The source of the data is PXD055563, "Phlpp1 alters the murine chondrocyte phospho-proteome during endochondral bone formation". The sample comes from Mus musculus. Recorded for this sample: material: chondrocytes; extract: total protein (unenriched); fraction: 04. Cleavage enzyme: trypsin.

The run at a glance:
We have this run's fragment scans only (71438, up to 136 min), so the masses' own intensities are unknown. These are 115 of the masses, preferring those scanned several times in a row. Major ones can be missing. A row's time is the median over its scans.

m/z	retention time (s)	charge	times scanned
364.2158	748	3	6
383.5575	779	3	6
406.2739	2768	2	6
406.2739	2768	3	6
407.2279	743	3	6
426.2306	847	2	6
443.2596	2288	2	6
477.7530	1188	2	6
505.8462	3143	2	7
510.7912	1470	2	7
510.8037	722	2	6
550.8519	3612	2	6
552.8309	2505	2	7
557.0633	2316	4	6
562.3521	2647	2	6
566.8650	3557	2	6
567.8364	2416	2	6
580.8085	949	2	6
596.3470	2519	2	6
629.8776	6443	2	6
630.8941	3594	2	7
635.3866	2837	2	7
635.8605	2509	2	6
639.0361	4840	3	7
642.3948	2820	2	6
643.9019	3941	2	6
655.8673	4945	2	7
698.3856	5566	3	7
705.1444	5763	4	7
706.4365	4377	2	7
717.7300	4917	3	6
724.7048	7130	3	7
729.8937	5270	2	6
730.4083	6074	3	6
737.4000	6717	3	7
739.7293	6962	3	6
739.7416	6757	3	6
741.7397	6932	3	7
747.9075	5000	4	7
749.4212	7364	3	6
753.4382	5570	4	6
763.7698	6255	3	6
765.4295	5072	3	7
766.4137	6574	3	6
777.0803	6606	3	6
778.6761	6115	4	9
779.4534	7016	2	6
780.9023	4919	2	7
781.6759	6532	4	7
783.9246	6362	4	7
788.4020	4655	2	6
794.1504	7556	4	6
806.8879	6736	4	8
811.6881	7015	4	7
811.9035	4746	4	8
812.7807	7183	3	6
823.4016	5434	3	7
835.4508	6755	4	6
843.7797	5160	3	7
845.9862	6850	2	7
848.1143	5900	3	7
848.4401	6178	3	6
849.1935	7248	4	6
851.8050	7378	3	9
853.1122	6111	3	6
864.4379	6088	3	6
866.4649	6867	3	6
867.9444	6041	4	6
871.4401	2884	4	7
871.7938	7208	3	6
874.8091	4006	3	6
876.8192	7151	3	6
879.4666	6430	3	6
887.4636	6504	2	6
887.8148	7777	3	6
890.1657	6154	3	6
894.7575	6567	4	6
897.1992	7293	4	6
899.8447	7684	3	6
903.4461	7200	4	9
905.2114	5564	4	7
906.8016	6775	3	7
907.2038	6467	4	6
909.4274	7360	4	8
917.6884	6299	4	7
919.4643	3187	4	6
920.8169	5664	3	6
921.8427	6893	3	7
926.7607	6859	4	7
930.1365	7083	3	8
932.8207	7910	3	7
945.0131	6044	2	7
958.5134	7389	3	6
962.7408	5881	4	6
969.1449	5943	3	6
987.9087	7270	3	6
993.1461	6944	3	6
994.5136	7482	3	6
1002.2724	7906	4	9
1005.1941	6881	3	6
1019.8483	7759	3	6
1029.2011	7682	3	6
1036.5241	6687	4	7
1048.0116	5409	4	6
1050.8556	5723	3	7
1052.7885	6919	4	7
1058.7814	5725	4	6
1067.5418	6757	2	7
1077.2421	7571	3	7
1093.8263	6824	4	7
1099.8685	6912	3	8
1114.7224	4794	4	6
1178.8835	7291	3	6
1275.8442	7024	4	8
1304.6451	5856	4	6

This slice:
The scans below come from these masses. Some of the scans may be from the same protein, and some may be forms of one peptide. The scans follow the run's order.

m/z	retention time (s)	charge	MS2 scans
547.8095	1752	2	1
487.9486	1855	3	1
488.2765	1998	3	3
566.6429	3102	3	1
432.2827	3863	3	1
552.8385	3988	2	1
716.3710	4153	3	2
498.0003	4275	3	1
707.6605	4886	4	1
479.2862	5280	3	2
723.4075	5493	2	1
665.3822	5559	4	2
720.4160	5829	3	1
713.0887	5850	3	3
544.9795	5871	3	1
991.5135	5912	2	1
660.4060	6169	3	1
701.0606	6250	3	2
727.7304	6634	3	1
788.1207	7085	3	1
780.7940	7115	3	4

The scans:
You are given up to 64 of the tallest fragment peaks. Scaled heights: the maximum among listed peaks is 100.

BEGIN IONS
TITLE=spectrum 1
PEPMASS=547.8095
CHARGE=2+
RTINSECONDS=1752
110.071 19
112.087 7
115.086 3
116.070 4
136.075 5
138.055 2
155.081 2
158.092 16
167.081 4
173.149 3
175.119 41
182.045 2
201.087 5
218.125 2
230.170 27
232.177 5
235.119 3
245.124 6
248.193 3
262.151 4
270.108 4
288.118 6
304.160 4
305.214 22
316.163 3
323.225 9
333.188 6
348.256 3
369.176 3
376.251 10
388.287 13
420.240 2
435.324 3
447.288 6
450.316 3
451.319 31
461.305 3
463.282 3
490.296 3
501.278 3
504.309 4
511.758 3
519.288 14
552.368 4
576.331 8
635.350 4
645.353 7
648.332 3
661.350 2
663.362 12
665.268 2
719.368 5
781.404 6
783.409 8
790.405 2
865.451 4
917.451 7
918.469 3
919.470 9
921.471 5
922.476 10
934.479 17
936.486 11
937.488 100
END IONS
Peaks accounted for: 175.119 = y1, 519.288 = y5, 648.332 = y6, 719.368 = y7, 376.251 = b1, 447.288 = b2, 576.331 = b3, 158.092 = y1-NH3, 501.278 = y5-H2O, 348.256 = a1, 112.087 = immonium R-NH3, 305.214 = tag ion
Ranking: {"[+304.2071]-AAELSSGR": 0.40, "something unlisted": 0.60}
Protein: S phase cyclin A-associated protein in the ER (Scaper, F8VQ70), if the peptide is right

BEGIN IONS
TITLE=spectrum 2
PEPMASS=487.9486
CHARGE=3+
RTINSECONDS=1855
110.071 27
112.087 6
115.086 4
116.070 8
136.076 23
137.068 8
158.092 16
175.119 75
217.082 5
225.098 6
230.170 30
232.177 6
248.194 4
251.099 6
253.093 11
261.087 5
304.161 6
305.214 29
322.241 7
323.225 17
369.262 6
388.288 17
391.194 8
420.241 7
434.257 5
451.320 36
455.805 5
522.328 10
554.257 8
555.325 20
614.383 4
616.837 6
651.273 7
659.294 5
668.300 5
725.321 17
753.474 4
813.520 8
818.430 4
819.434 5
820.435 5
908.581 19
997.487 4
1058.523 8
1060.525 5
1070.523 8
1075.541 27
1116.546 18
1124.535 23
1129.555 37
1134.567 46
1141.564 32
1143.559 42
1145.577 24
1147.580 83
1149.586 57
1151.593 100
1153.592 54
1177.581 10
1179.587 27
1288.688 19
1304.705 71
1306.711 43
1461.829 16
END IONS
Peaks accounted for: 175.119 = y1, 304.161 = y2, 391.194 = y3, 554.257 = y4, 668.300 = y5, 725.321 = y6, 369.262 = b1++, 908.581 = b3, 158.092 = y1-NH3, 651.273 = y5-NH3, 1461.829 = prec, 112.087 = immonium R-NH3, 136.076 = immonium Y, 305.214 = tag ion
Ranking: {"[+304.2071]-K[+304.2071]GNYSER": 0.90}
Protein: Histone H2A type 1-B (H2ac4, C0HKE1) (or a close relative)

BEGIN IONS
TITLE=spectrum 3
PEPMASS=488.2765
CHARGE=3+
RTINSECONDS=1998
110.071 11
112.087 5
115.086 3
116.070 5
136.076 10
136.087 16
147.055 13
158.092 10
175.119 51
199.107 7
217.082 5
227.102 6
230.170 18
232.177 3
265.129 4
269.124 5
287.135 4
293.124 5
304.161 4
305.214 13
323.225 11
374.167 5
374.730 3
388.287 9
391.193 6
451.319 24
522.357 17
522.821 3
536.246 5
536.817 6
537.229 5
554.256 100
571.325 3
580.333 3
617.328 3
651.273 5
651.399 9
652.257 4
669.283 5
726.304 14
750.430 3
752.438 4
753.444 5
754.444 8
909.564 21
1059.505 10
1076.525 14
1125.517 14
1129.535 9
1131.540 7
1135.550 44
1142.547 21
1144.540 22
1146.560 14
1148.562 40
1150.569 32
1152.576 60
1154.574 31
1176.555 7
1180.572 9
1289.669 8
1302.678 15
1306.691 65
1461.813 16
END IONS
Against scan 2, the neutral mass is about 0.98 Da heavier. Shared peaks include scan 2's y1, y2, y3 and y4. Moved by the same mass: that scan's b3 to 909.564, y5 to 669.283, y6 to 726.304.
Peaks accounted for: 175.119 = y1, 304.161 = y2, 391.193 = y3, 554.256 = y4, 669.283 = y5, 726.304 = y6, 909.564 = b3, 536.817 = b4++, 580.333 = b5++, 158.092 = y1-NH3, 287.135 = y2-NH3, 374.167 = y3-NH3, 536.246 = y4-H2O, 537.229 = y4-NH3, 651.273 = y5-H2O, 652.257 = y5-NH3, 571.325 = b5-H2O++, 112.087 = immonium R-NH3, 136.076 = immonium Y, 305.214 = tag ion
Ranking: {"[+304.2071]-K[+304.2071]GN[+0.9840]YSER": 0.99}
Protein: Histone H2A type 1-B (H2ac4, C0HKE1) (or a close relative)

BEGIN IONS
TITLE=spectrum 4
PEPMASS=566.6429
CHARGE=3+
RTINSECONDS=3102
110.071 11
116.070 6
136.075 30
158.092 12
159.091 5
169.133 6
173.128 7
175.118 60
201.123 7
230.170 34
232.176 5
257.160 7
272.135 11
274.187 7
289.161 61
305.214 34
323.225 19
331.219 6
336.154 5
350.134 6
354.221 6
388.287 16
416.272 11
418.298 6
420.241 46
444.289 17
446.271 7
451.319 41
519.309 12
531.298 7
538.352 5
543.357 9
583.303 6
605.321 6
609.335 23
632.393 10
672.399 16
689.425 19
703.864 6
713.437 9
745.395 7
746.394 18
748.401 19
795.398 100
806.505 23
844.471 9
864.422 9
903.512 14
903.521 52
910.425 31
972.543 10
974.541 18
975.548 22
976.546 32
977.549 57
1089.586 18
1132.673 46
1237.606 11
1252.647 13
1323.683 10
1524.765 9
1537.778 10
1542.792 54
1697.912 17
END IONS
Peaks accounted for: 175.118 = y1, 274.187 = y2, 446.271 = y4, 609.335 = y5, 795.398 = y7, 910.425 = y8, 1237.606 = y11, 689.425 = b3, 903.521 = b5, 1089.586 = b7, 1252.647 = b8, 1323.683 = b9, 158.092 = y1-NH3, 257.160 = y2-NH3, 543.357 = b2-NH3, 672.399 = b3-NH3, 703.864 = b10-H2O++, 1697.912 = prec, 336.154 = int YAT, 350.134 = int GEY, 136.075 = immonium Y, 305.214 = tag ion
Ranking: {"[+304.2071]-RVEVN[+0.9840]GEYATVR": 0.99}
Protein: Tubulin-specific chaperone E (Tbce, Q8CIV8)

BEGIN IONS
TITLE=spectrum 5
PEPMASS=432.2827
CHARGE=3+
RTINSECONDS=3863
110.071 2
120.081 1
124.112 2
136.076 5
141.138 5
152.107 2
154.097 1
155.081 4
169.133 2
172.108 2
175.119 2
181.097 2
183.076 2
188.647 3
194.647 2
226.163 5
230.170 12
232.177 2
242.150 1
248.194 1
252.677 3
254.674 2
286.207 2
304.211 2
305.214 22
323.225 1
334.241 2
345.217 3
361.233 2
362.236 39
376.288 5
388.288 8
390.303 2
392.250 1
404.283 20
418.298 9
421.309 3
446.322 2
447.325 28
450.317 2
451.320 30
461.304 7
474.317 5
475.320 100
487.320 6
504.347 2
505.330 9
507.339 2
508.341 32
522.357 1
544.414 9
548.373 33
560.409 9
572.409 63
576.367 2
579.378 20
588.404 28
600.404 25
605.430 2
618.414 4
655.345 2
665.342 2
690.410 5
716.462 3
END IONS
Peaks accounted for: 451.320 = y1, 226.163 = y1++, 508.341 = y2, 254.674 = y2++, 579.378 = y3, 362.236 = b1, 475.320 = b2, 588.404 = b3, 716.462 = b4, 690.410 = y4-NH3, 334.241 = a1, 447.325 = a2, 560.409 = a3, 242.150 = int IQ, 305.214 = tag ion
Ranking: {"[+304.2071]-GLIQAGK[+304.2071]": 0.95}
Protein: Pyrroline-5-carboxylate reductase 3 (Pycr3, Q9DCC4)

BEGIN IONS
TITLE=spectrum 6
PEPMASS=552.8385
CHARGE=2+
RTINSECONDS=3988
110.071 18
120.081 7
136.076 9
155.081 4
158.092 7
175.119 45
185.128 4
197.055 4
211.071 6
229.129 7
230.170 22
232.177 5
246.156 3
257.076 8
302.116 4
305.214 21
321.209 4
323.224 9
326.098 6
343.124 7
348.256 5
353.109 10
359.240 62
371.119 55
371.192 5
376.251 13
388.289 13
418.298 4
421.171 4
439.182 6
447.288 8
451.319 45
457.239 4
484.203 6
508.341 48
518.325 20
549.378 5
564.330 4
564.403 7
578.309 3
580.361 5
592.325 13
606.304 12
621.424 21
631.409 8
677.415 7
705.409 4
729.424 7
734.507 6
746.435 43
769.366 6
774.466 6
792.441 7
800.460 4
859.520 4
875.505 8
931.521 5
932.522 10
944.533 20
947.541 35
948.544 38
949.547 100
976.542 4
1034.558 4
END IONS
Peaks accounted for: 175.119 = y1, 246.156 = y2, 359.240 = y3, 729.424 = y7, 376.251 = b1, 447.288 = b2, 518.325 = b3, 631.409 = b4, 746.435 = b5, 859.520 = b6, 158.092 = y1-NH3, 229.129 = y2-NH3, 457.239 = y4-NH3, 348.256 = a1, 371.192 = int AALD, 305.214 = tag ion
Ranking: {"[+304.2071]-AAALDLAR": 0.99}
Protein: SH2B adapter protein 1 (Sh2b1, Q91ZM2)

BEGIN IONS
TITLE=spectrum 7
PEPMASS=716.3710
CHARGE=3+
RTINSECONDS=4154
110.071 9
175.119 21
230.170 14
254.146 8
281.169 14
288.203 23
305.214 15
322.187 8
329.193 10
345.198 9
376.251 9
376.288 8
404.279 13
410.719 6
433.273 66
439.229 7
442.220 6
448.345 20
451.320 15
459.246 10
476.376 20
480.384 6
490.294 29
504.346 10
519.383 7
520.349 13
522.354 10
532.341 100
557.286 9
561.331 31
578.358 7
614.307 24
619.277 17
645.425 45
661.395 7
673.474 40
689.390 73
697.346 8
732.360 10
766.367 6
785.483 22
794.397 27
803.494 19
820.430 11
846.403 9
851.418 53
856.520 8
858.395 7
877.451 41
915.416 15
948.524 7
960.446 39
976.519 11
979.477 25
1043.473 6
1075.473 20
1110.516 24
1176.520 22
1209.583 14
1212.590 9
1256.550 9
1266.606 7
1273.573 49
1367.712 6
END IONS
Peaks accounted for: 175.119 = y1, 322.187 = y2, 459.246 = y3, 619.277 = y4, 732.360 = y5, 846.403 = y6, 960.446 = y7, 1075.473 = y8, 1176.520 = y9, 1273.573 = y10, 433.273 = b1, 532.341 = b2, 645.425 = b3, 803.494 = b5, 442.220 = y3-NH3, 1256.550 = y10-NH3, 785.483 = b5-H2O, 856.520 = b6-H2O, 504.346 = a2, 110.071 = immonium H, 305.214 = tag ion
Ranking: {"[+304.2071]-QVLASAPTDNNLC[+57.0215]HFR": 0.99}
Protein: Pyrroline-5-carboxylate reductase 3 (Pycr3, Q9DCC4)
Probable second peptide in the scan: [+304.2071]-AGGAQMGVMQGPM[+15.9949]GPMGPR (3+), giving 329.193 = y3, 490.294 = b3, 557.286 = y5, 561.331 = b4, 614.307 = y6, 689.390 = b5, 820.430 = b6, 858.395 = y8, 877.451 = b7, 915.416 = y9, 976.519 = b8, 1043.473 = y10

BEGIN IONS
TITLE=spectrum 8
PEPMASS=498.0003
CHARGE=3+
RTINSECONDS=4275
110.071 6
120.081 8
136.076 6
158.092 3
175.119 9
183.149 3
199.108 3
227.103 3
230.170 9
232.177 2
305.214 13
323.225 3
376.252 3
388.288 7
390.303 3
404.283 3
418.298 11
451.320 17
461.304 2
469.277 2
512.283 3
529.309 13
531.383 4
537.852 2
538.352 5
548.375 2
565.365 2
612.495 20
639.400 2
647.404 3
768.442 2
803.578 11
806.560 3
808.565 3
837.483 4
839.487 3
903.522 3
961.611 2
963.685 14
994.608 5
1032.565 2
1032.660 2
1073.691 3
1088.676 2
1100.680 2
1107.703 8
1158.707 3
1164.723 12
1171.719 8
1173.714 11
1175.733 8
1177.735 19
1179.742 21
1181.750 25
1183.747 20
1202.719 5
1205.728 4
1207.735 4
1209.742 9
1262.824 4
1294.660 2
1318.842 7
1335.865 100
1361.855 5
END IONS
Peaks accounted for: 175.119 = y1, 529.309 = y5, 961.611 = y6, 537.852 = y7++, 418.298 = b1, 531.383 = b2, 963.685 = b3, 158.092 = y1-NH3, 512.283 = y5-NH3, 390.303 = a1, 305.214 = tag ion
Ranking: {"[+304.2071]-LLK[+304.2071]PISGR": 0.90}
Protein: Histone-lysine N-methyltransferase NSD2 (Nsd2, Q8BVE8)

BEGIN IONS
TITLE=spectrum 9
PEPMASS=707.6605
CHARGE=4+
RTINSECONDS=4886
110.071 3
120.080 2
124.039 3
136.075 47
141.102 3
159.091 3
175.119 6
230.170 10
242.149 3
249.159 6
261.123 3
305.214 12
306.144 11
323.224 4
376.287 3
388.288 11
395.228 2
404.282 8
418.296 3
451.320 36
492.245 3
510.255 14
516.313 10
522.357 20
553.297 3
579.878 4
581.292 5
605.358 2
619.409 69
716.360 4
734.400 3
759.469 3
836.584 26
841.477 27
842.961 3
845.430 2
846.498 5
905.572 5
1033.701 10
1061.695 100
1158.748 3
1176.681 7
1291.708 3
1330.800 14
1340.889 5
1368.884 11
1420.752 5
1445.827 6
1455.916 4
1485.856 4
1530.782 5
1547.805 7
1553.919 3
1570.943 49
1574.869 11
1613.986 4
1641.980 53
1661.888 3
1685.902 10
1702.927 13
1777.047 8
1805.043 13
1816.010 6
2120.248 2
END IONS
Peaks accounted for: 451.320 = y1, 522.357 = y2, 619.409 = y3, 404.282 = b1, 836.584 = b2, 1061.695 = b4, 1158.748 = b5, 579.878 = b5++, 1368.884 = b7, 1455.916 = b8, 1570.943 = b9, 1641.980 = b10, 1805.043 = b11, 759.469 = y5-CH4SO, 846.498 = y6-CH4SO, 1702.927 = y14-CH4SO, 1553.919 = b9-NH3, 376.287 = a1, 1033.701 = a4, 1340.889 = a7, 1613.986 = a10, 1777.047 = a11, 395.228 = int PPLS, 510.255 = int PPLSD, 581.292 = int PPLSDA, 136.075 = immonium Y, 305.214 = tag ion
Ranking: {"[+304.2071]-VK[+304.2071]PQPPLSDAYLSGM[+15.9949]PAK[+304.2071]": 0.99}
Protein: Large proline-rich protein BAG6 (Bag6, Q9Z1R2)

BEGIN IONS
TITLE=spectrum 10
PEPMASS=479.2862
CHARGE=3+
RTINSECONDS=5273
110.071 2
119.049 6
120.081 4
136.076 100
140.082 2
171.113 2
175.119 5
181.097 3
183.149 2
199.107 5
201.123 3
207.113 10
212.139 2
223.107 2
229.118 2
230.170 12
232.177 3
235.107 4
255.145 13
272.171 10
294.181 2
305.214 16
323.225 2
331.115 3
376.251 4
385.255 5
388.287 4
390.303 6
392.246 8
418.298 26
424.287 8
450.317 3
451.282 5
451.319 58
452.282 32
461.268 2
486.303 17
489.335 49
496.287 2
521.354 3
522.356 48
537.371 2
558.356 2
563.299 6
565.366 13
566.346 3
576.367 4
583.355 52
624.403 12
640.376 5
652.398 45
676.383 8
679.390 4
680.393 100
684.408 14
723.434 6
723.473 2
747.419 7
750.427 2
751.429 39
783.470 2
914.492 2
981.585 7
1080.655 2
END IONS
Peaks accounted for: 451.319 = y1, 522.356 = y2, 452.282 = b1, 565.366 = b2, 680.393 = b3, 751.429 = b4, 914.492 = b5, 424.287 = a1, 537.371 = a2, 652.398 = a3, 723.434 = a4, 201.123 = int LD-CO, 207.113 = int AY-CO, 229.118 = int LD, 235.107 = int AY, 120.081 = immonium F, 136.076 = immonium Y, 305.214 = tag ion
Ranking: {"[+304.2071]-FLDAYAK[+304.2071]": 0.98}
Protein: Lysosomal acid glucosylceramidase (Gba1, P17439)

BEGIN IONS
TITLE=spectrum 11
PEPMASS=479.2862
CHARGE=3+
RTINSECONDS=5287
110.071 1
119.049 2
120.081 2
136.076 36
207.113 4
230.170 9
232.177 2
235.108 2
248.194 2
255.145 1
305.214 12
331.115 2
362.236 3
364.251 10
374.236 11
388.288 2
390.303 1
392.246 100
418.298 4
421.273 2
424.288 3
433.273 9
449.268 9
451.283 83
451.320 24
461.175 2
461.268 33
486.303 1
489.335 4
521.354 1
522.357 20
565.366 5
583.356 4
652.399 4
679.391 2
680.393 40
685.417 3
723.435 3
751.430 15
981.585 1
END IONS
The same precursor as scan 10 and at about the same time. Shared peaks include that scan's b2, b3, b4, y1 and y2.
Peaks accounted for: 451.320 = y1, 522.357 = y2, 685.417 = y3, 565.366 = b2, 680.393 = b3, 751.430 = b4, 424.288 = a1, 652.399 = a3, 723.435 = a4, 120.081 = immonium F, 136.076 = immonium Y, 305.214 = tag ion
Ranking: {"[+304.2071]-FLDAYAK[+304.2071]": 0.95}
Protein: Lysosomal acid glucosylceramidase (Gba1, P17439)

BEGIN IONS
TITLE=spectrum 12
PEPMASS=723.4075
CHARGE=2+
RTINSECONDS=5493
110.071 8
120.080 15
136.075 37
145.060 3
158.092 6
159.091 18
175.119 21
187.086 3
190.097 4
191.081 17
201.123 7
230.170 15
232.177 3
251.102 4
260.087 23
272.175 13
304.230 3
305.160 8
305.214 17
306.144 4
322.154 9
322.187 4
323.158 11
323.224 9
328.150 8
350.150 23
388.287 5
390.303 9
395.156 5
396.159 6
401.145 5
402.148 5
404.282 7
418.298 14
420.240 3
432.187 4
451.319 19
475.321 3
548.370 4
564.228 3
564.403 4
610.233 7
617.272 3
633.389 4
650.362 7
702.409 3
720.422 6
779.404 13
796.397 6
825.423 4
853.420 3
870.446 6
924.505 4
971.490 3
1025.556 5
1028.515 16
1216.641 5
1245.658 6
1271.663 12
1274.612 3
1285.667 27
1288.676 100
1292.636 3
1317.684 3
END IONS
Peaks accounted for: 175.119 = y1, 322.187 = y2, 870.446 = y8, 971.490 = y9, 1028.515 = y10, 418.298 = b1, 475.321 = b2, 633.389 = b4, 720.422 = b5, 924.505 = b7, 1025.556 = b8, 158.092 = y1-NH3, 305.160 = y2-NH3, 796.397 = y7-NH3, 853.420 = y8-NH3, 702.409 = b5-H2O, 390.303 = a1, 548.370 = a3, 306.144 = int FGT, 120.080 = immonium F, 305.214 = tag ion
Ranking: {"[+304.2071]-IGTGSFGTVFR": 0.99}
Protein: Serine/threonine-protein kinase A-Raf (Araf, P04627)

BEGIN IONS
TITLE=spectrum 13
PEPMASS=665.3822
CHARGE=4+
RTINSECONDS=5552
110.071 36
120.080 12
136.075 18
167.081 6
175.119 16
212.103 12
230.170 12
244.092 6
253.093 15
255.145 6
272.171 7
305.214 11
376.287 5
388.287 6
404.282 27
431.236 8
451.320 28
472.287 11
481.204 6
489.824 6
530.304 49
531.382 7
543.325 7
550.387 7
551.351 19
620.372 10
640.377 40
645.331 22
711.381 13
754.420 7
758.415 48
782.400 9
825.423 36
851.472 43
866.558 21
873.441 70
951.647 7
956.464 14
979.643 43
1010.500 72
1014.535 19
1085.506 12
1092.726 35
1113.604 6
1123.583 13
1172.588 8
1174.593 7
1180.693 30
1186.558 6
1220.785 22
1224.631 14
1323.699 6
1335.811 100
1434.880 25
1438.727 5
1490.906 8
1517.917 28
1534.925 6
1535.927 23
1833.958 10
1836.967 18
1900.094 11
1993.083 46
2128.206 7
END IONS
Peaks accounted for: 175.119 = y1, 431.236 = y4, 530.304 = y5, 645.331 = y6, 758.415 = y7, 873.441 = y8, 1010.500 = y9, 1123.583 = y10, 1224.631 = y11, 1323.699 = y12, 1438.727 = y13, 866.558 = b2, 979.643 = b3, 1092.726 = b4, 1220.785 = b5, 1335.811 = b6, 1434.880 = b7, 1535.927 = b8, 1517.917 = b8-H2O, 951.647 = a3, 244.092 = int QD, 253.093 = int HD, 481.204 = int HDLD, 110.071 = immonium H, 305.214 = tag ion
Ranking: {"[+304.2071]-K[+304.2071]EIIQDVTLHDLDVANAR": 0.99}
Protein: RuvB-like 1 (Ruvbl1, P60122)

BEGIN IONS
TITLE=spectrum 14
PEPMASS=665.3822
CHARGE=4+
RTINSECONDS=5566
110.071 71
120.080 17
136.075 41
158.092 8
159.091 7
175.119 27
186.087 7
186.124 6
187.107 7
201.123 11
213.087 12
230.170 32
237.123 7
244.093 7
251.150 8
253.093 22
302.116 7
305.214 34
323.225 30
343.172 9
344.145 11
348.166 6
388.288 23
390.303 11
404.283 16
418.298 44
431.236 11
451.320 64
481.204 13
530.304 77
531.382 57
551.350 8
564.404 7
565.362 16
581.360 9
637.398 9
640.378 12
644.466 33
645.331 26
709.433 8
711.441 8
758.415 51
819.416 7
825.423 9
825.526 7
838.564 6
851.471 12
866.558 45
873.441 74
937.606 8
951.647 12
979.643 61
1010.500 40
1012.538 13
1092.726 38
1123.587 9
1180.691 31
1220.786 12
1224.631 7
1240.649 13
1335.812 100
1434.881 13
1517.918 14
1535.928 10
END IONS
Same precursor as scan 13 and at about the same time. Shared peaks include that scan's y4, y5, y6, y7, y8, y9, y10 and y11.
Peaks accounted for: 175.119 = y1, 431.236 = y4, 530.304 = y5, 645.331 = y6, 758.415 = y7, 873.441 = y8, 1010.500 = y9, 1123.587 = y10, 1224.631 = y11, 866.558 = b2, 979.643 = b3, 1092.726 = b4, 1220.786 = b5, 1335.812 = b6, 1434.881 = b7, 1535.928 = b8, 158.092 = y1-NH3, 343.172 = y3-NH3, 709.433 = b7-NH3++, 1517.918 = b8-H2O, 838.564 = a2, 951.647 = a3, 186.087 = int AN, 201.123 = int VT, 244.093 = int QD, 251.150 = int LH, 253.093 = int HD, 344.145 = int DLD, 481.204 = int HDLD, 110.071 = immonium H, 305.214 = tag ion
Ranking: {"[+304.2071]-K[+304.2071]EIIQDVTLHDLDVANAR": 0.99}
Protein: RuvB-like 1 (Ruvbl1, P60122)

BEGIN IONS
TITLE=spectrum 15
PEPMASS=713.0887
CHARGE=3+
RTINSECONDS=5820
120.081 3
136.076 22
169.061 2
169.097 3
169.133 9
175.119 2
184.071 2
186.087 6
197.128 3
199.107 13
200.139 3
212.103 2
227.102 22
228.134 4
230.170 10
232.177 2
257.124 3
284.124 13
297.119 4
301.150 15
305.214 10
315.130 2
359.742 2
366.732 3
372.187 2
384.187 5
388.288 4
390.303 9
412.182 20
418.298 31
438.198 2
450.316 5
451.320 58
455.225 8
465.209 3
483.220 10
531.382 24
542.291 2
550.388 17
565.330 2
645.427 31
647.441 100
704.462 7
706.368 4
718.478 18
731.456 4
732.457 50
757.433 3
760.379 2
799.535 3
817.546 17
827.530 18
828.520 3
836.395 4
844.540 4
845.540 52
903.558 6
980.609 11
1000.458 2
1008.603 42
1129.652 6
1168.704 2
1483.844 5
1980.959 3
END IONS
Peaks accounted for: 451.320 = y1, 550.388 = y2, 647.441 = y3, 718.478 = y4, 359.742 = y4++, 903.558 = y6, 1129.652 = y8, 565.330 = y8++, 418.298 = b1, 531.382 = b2, 645.427 = b3, 732.457 = b4, 845.540 = b5, 1008.603 = b6, 827.530 = b5-H2O, 828.520 = b5-NH3, 390.303 = a1, 704.462 = a4, 817.546 = a5, 980.609 = a6, 169.097 = int AP, 169.133 = int PV-CO, 186.087 = int GQ, 197.128 = int PV, 199.107 = int PE-CO, 200.139 = int IN-CO, 227.102 = int PE, 228.134 = int IN, 257.124 = int GQA, 284.124 = int PEG, 297.119 = int EGQ-H2O, 315.130 = int EGQ, 412.182 = int PEGQ, 483.220 = int PEGQA, 136.076 = immonium Y, 305.214 = tag ion
Ranking: {"[+304.2071]-LINSLYPEGQAPVK[+304.2071]": 0.99}
Protein: Transgelin-2 (Tagln2, Q9WVA4)

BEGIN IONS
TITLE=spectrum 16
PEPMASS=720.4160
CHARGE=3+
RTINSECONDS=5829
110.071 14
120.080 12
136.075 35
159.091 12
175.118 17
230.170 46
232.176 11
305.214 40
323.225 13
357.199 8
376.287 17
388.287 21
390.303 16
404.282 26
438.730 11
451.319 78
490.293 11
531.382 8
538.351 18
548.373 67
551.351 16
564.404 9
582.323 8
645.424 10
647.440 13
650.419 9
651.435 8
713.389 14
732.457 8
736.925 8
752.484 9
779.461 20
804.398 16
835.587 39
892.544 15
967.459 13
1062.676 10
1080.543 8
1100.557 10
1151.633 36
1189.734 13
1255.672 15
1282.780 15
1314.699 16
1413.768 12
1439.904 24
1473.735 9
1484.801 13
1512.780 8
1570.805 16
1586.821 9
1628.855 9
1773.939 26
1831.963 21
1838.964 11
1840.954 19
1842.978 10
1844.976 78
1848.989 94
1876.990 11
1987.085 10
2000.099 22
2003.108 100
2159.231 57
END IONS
Relative to scan 15, this peptide measures about 21.98 Da heavier. The peaks in common include that scan's b2, b3, b4, y1 and y3. Moved by the same mass: that scan's y8 to 1151.633.
Peaks accounted for: 451.319 = y1, 647.440 = y3, 1151.633 = y8, 1314.699 = y9, 1628.855 = y12, 531.382 = b2, 645.424 = b3, 732.457 = b4, 390.303 = a1, 2159.231 = prec, 136.075 = immonium Y, 305.214 = tag ion
Ranking: {"[+304.2071]-LINSLYPEGQAPVK[+304.2071], carrying a sodium ion in place of a proton (+21.982 Da) at an undetermined site": 0.85, "something unlisted": 0.15}
Protein: Transgelin-2 (Tagln2, Q9WVA4)

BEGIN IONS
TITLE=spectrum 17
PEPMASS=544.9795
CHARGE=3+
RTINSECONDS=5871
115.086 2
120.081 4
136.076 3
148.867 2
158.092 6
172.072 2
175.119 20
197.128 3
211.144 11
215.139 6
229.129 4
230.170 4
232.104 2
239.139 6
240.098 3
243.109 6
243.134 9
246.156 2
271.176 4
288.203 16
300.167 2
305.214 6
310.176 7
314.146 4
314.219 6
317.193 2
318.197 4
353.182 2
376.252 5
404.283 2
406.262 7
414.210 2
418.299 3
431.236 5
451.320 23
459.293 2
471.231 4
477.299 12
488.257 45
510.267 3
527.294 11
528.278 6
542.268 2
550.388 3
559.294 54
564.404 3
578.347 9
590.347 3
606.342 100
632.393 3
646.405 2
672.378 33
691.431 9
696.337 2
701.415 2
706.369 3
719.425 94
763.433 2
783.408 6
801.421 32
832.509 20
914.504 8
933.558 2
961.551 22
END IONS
Peaks accounted for: 175.119 = y1, 246.156 = y2, 317.193 = y3, 431.236 = y4, 488.257 = y5, 559.294 = y6, 672.378 = y7, 801.421 = y8, 914.504 = y9, 406.262 = b1, 477.299 = b2, 606.342 = b3, 719.425 = b4, 832.509 = b5, 961.551 = b6, 158.092 = y1-NH3, 229.129 = y2-NH3, 300.167 = y3-NH3, 414.210 = y4-NH3, 471.231 = y5-NH3, 542.268 = y6-NH3, 783.408 = y8-H2O, 459.293 = b2-H2O, 701.415 = b4-H2O, 578.347 = a3, 691.431 = a4, 933.558 = a6, 172.072 = int GN, 215.139 = int EI-CO, 243.109 = int AGN, 243.134 = int EI, 314.146 = int AGNA, 305.214 = tag ion
Ranking: {"[+304.2071]-TAEILELAGNAAR": 0.99}
Protein: Histone H2A type 1-B (H2ac4, C0HKE1) (or a close relative)

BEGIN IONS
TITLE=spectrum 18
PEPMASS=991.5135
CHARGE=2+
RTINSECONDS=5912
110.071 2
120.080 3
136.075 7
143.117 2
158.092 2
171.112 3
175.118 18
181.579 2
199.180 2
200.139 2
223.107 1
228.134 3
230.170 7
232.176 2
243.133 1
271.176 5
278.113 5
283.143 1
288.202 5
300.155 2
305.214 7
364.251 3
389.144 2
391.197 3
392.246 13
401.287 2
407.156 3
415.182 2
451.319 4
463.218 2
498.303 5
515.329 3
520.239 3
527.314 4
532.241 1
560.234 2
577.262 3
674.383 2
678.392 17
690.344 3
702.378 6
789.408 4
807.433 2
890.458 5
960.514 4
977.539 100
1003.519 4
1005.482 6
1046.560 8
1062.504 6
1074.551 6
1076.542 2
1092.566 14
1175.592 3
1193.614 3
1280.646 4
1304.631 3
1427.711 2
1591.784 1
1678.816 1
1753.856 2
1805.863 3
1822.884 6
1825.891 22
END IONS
Peaks accounted for: 175.118 = y1, 288.202 = y2, 401.287 = y3, 515.329 = y4, 678.392 = y5, 807.433 = y6, 977.539 = y8, 1092.566 = y9, 1193.614 = y10, 1280.646 = y11, 1427.711 = y12, 392.246 = b1, 702.378 = b3, 789.408 = b4, 890.458 = b5, 1005.482 = b6, 1062.504 = b7, 1175.592 = b8, 1304.631 = b9, 158.092 = y1-NH3, 271.176 = y2-NH3, 498.303 = y4-NH3, 960.514 = y8-NH3, 1074.551 = y9-H2O, 364.251 = a1, 527.314 = a2, 674.383 = a3, 143.117 = int GI-CO, 171.112 = int GI, 200.139 = int NI-CO, 228.134 = int NI, 243.133 = int IE, 278.113 = int YN, 300.155 = int GIE, 389.144 = int EYN-H2O, 391.197 = int YNI, 407.156 = int EYN, 415.182 = int N[+0.9840]GIE, 463.218 = int GIEY, 520.239 = int IEYN, 120.080 = immonium F, 136.075 = immonium Y, 305.214 = tag ion
Ranking: {"[+304.2071]-SYFSTN[+0.9840]GIEYNIIR": 0.99}
Protein: Lysosomal acid glucosylceramidase (Gba1, P17439)

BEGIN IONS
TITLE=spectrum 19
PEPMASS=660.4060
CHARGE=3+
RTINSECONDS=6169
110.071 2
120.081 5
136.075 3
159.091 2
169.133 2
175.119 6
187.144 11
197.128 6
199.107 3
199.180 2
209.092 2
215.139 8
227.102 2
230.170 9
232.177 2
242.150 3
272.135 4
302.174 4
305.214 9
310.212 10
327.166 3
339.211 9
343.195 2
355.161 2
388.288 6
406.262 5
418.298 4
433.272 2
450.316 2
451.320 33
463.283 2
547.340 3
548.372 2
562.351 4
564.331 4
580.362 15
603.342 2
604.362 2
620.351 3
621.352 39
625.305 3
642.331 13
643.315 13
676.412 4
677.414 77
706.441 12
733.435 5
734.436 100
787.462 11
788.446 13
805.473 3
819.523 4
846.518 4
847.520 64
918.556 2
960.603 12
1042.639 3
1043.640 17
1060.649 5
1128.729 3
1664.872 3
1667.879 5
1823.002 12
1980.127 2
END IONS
Peaks accounted for: 451.320 = y1, 580.362 = y2, 677.414 = y3, 339.211 = y3++, 805.473 = y4, 918.556 = y5, 406.262 = b1, 463.283 = b2, 564.331 = b3, 621.352 = b4, 734.436 = b5, 847.520 = b6, 960.603 = b7, 562.351 = y2-H2O, 787.462 = y4-H2O, 788.446 = y4-NH3, 603.342 = b4-H2O, 1043.640 = b8-H2O, 706.441 = a5, 819.523 = a6, 187.144 = int LT-CO, 197.128 = int LT-H2O, 199.107 = int PE-CO, 209.092 = int PE-H2O, 215.139 = int LT, 227.102 = int PE, 242.150 = int LQ, 343.195 = int TLQ, 355.161 = int QPE, 305.214 = tag ion
Ranking: {"[+304.2071]-TGTGLLLTLQPEK[+304.2071]": 0.99}
Protein: Lysosomal acid glucosylceramidase (Gba1, P17439)

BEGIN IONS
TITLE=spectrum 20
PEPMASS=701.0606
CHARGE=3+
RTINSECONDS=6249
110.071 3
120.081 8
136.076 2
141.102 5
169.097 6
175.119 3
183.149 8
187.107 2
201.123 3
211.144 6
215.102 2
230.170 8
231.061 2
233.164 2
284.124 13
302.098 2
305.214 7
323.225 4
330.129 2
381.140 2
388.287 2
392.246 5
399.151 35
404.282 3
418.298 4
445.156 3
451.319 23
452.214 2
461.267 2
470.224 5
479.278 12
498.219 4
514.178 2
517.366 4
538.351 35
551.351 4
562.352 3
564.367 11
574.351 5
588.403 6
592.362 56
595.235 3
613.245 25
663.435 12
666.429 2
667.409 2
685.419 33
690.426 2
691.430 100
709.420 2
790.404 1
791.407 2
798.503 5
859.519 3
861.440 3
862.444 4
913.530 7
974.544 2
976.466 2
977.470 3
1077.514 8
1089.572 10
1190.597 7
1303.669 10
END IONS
Peaks accounted for: 451.319 = y1, 538.351 = y2, 685.419 = y3, 798.503 = y4, 913.530 = y5, 392.246 = b1, 479.278 = b2, 592.362 = b3, 691.430 = b4, 859.519 = b6, 974.544 = b7, 1089.572 = b8, 1303.669 = b10, 667.409 = y3-H2O, 461.267 = b2-H2O, 574.351 = b3-H2O, 564.367 = a3, 663.435 = a4, 141.102 = int PA-CO, 169.097 = int PA, 187.107 = int DV-CO, 201.123 = int SL, 215.102 = int DV, 231.061 = int DD, 284.124 = int PAD, 302.098 = int ADD, 330.129 = int DDV, 399.151 = int PADD, 445.156 = int DDVD, 498.219 = int PADDV, 613.245 = int PADDVD, 120.081 = immonium F, 305.214 = tag ion
Ranking: {"[+304.2071]-SSLVPADDVDIFSK[+304.2071]": 0.99}
Protein: Uncharacterized protein FLJ45252 homolog (Q6PIU9)

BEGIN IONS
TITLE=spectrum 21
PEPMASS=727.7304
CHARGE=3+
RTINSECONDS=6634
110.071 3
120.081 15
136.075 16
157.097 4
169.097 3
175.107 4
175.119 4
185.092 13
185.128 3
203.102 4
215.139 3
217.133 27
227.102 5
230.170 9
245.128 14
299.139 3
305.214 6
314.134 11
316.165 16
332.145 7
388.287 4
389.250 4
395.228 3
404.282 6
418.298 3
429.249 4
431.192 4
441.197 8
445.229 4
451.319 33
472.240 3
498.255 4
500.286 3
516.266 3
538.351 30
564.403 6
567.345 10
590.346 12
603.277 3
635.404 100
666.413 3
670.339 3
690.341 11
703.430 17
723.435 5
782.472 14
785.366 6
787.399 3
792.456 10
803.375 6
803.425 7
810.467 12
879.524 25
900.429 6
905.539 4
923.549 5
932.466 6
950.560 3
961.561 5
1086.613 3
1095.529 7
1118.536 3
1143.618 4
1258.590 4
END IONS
Peaks accounted for: 451.319 = y1, 538.351 = y2, 635.404 = y3, 782.472 = y4, 879.524 = y5, 950.560 = y6, 203.102 = b2, 332.145 = b3, 445.229 = b4, 516.266 = b5, 803.375 = b8, 900.429 = b9, 1118.536 = b11, 185.092 = b2-H2O, 314.134 = b3-H2O, 498.255 = b5-H2O, 670.339 = b7-H2O, 785.366 = b8-H2O, 175.107 = a2, 169.097 = int AP, 185.128 = int LA, 217.133 = int PF-CO, 245.128 = int PF, 316.165 = int PFA, 429.249 = int PFAL, 431.192 = int ADPF, 500.286 = int PFALA, 120.081 = immonium F, 305.214 = tag ion
Ranking: {"TTELATADPFALAPFPSK[+304.2071]": 0.99}
Protein: Uncharacterized protein FLJ45252 homolog (Q6PIU9)

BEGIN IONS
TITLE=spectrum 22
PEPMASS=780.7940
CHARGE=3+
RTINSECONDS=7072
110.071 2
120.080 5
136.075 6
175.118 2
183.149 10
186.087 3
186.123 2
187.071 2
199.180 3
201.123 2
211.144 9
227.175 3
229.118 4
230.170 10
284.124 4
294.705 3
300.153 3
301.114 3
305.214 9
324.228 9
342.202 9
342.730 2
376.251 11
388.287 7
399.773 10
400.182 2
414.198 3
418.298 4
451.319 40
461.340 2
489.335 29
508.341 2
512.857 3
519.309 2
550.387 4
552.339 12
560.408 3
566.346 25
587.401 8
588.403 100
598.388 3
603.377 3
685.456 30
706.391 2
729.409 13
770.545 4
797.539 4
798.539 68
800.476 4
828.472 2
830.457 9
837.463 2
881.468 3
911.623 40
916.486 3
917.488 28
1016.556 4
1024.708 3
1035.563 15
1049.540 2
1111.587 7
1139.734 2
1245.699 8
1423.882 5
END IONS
Peaks accounted for: 451.319 = y1, 566.346 = y2, 729.409 = y3, 830.457 = y4, 917.488 = y5, 1016.556 = y6, 376.251 = b1, 489.335 = b2, 588.403 = b3, 685.456 = b4, 798.539 = b5, 911.623 = b6, 1024.708 = b7, 1139.734 = b8, 1423.882 = b11, 461.340 = a2, 560.408 = a3, 770.545 = a5, 183.149 = int PI-CO, 186.087 = int AN, 187.071 = int DA, 199.180 = int IL-CO, 201.123 = int LD-CO, 211.144 = int PI, 227.175 = int IL, 229.118 = int LD, 300.153 = int LDA, 301.114 = int DAN, 324.228 = int PIL, 342.202 = int LLD, 400.182 = int DANV, 414.198 = int LDAN, 552.339 = int PILLD, 136.075 = immonium Y, 305.214 = tag ion
Ranking: {"[+304.2071]-AIVPILLDANVSTYDK[+304.2071]": 0.99}
Protein: Syntaxin-binding protein 1 (Stxbp1, O08599)

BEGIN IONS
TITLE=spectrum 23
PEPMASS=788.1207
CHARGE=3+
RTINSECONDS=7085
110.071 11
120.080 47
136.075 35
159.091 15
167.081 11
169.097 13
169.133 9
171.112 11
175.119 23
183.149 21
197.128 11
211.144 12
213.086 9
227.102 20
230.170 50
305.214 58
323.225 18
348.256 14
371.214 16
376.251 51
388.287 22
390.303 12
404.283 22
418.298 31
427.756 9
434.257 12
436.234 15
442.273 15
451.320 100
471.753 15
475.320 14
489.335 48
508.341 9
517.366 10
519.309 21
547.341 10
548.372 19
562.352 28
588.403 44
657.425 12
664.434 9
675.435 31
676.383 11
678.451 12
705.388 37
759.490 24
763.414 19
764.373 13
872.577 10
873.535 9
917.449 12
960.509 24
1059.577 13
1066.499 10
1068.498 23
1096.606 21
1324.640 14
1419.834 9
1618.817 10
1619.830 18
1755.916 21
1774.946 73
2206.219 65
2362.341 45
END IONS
Peaks accounted for: -
Ranking: no confident match

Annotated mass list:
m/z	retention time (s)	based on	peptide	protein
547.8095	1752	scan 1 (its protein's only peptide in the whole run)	[+304.2071]-AAELSSGR (only a guess)	Scaper, if the peptide is right (rests on one peptide)
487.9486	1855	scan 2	[+304.2071]-K[+304.2071]GNYSER	H2ac4 (or a close relative)
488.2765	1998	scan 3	[+304.2071]-K[+304.2071]GN[+0.9840]YSER	H2ac4 (or a close relative)
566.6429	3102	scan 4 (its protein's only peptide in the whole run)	[+304.2071]-RVEVN[+0.9840]GEYATVR	Tbce (rests on one peptide)
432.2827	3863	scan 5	[+304.2071]-GLIQAGK[+304.2071]	Pycr3
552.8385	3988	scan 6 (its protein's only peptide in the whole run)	[+304.2071]-AAALDLAR	Sh2b1 (rests on one peptide)
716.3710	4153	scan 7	[+304.2071]-QVLASAPTDNNLC[+57.0215]HFR	Pycr3
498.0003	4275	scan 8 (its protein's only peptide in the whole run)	[+304.2071]-LLK[+304.2071]PISGR	Nsd2 (rests on one peptide)
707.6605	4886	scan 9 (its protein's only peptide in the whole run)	[+304.2071]-VK[+304.2071]PQPPLSDAYLSGM[+15.9949]PAK[+304.2071]	Bag6 (rests on one peptide)
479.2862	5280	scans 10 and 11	[+304.2071]-FLDAYAK[+304.2071]	Gba1
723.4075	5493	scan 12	[+304.2071]-IGTGSFGTVFR	Araf
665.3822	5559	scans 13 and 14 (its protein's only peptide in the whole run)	[+304.2071]-K[+304.2071]EIIQDVTLHDLDVANAR	Ruvbl1 (rests on one peptide)
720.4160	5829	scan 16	[+304.2071]-LINSLYPEGQAPVK[+304.2071] with a sodium ion in place of a proton (+21.982 Da) (unlocalised)	Tagln2
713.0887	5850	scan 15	[+304.2071]-LINSLYPEGQAPVK[+304.2071]	Tagln2
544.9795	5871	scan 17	[+304.2071]-TAEILELAGNAAR	H2ac4 (or a close relative)
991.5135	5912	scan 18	[+304.2071]-SYFSTN[+0.9840]GIEYNIIR	Gba1
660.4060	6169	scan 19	[+304.2071]-TGTGLLLTLQPEK[+304.2071]	Gba1
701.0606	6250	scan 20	[+304.2071]-SSLVPADDVDIFSK[+304.2071]	Uncharacterized protein FLJ45252 homolog (Q6PIU9)
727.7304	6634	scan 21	TTELATADPFALAPFPSK[+304.2071]	Uncharacterized protein FLJ45252 homolog (Q6PIU9)
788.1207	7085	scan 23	unassigned	-
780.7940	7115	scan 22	[+304.2071]-AIVPILLDANVSTYDK[+304.2071]	Stxbp1

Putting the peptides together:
- Scans 2, 3 and 17: 2 peptides of Histone H2A type 1-B (H2ac4, C0HKE1). These scans cover residues 37-43 and 60-72 of its 130 residues. Each could also come from a close relative.
- Scans 5 and 7: 2 peptides of Pyrroline-5-carboxylate reductase 3 (Pycr3, Q9DCC4). These scans cover residues 26-32 and 37-52 of its 274 residues.
- Scans 10, 11, 18 and 19: 3 peptides of Lysosomal acid glucosylceramidase (Gba1, P17439). These scans cover residues 80-92, 126-139 and 235-241 of its 515 residues.
- Scans 20 and 21: 2 peptides of Uncharacterized protein FLJ45252 homolog (Q6PIU9). These scans cover residues 131-144 and 331-348 of its 354 residues.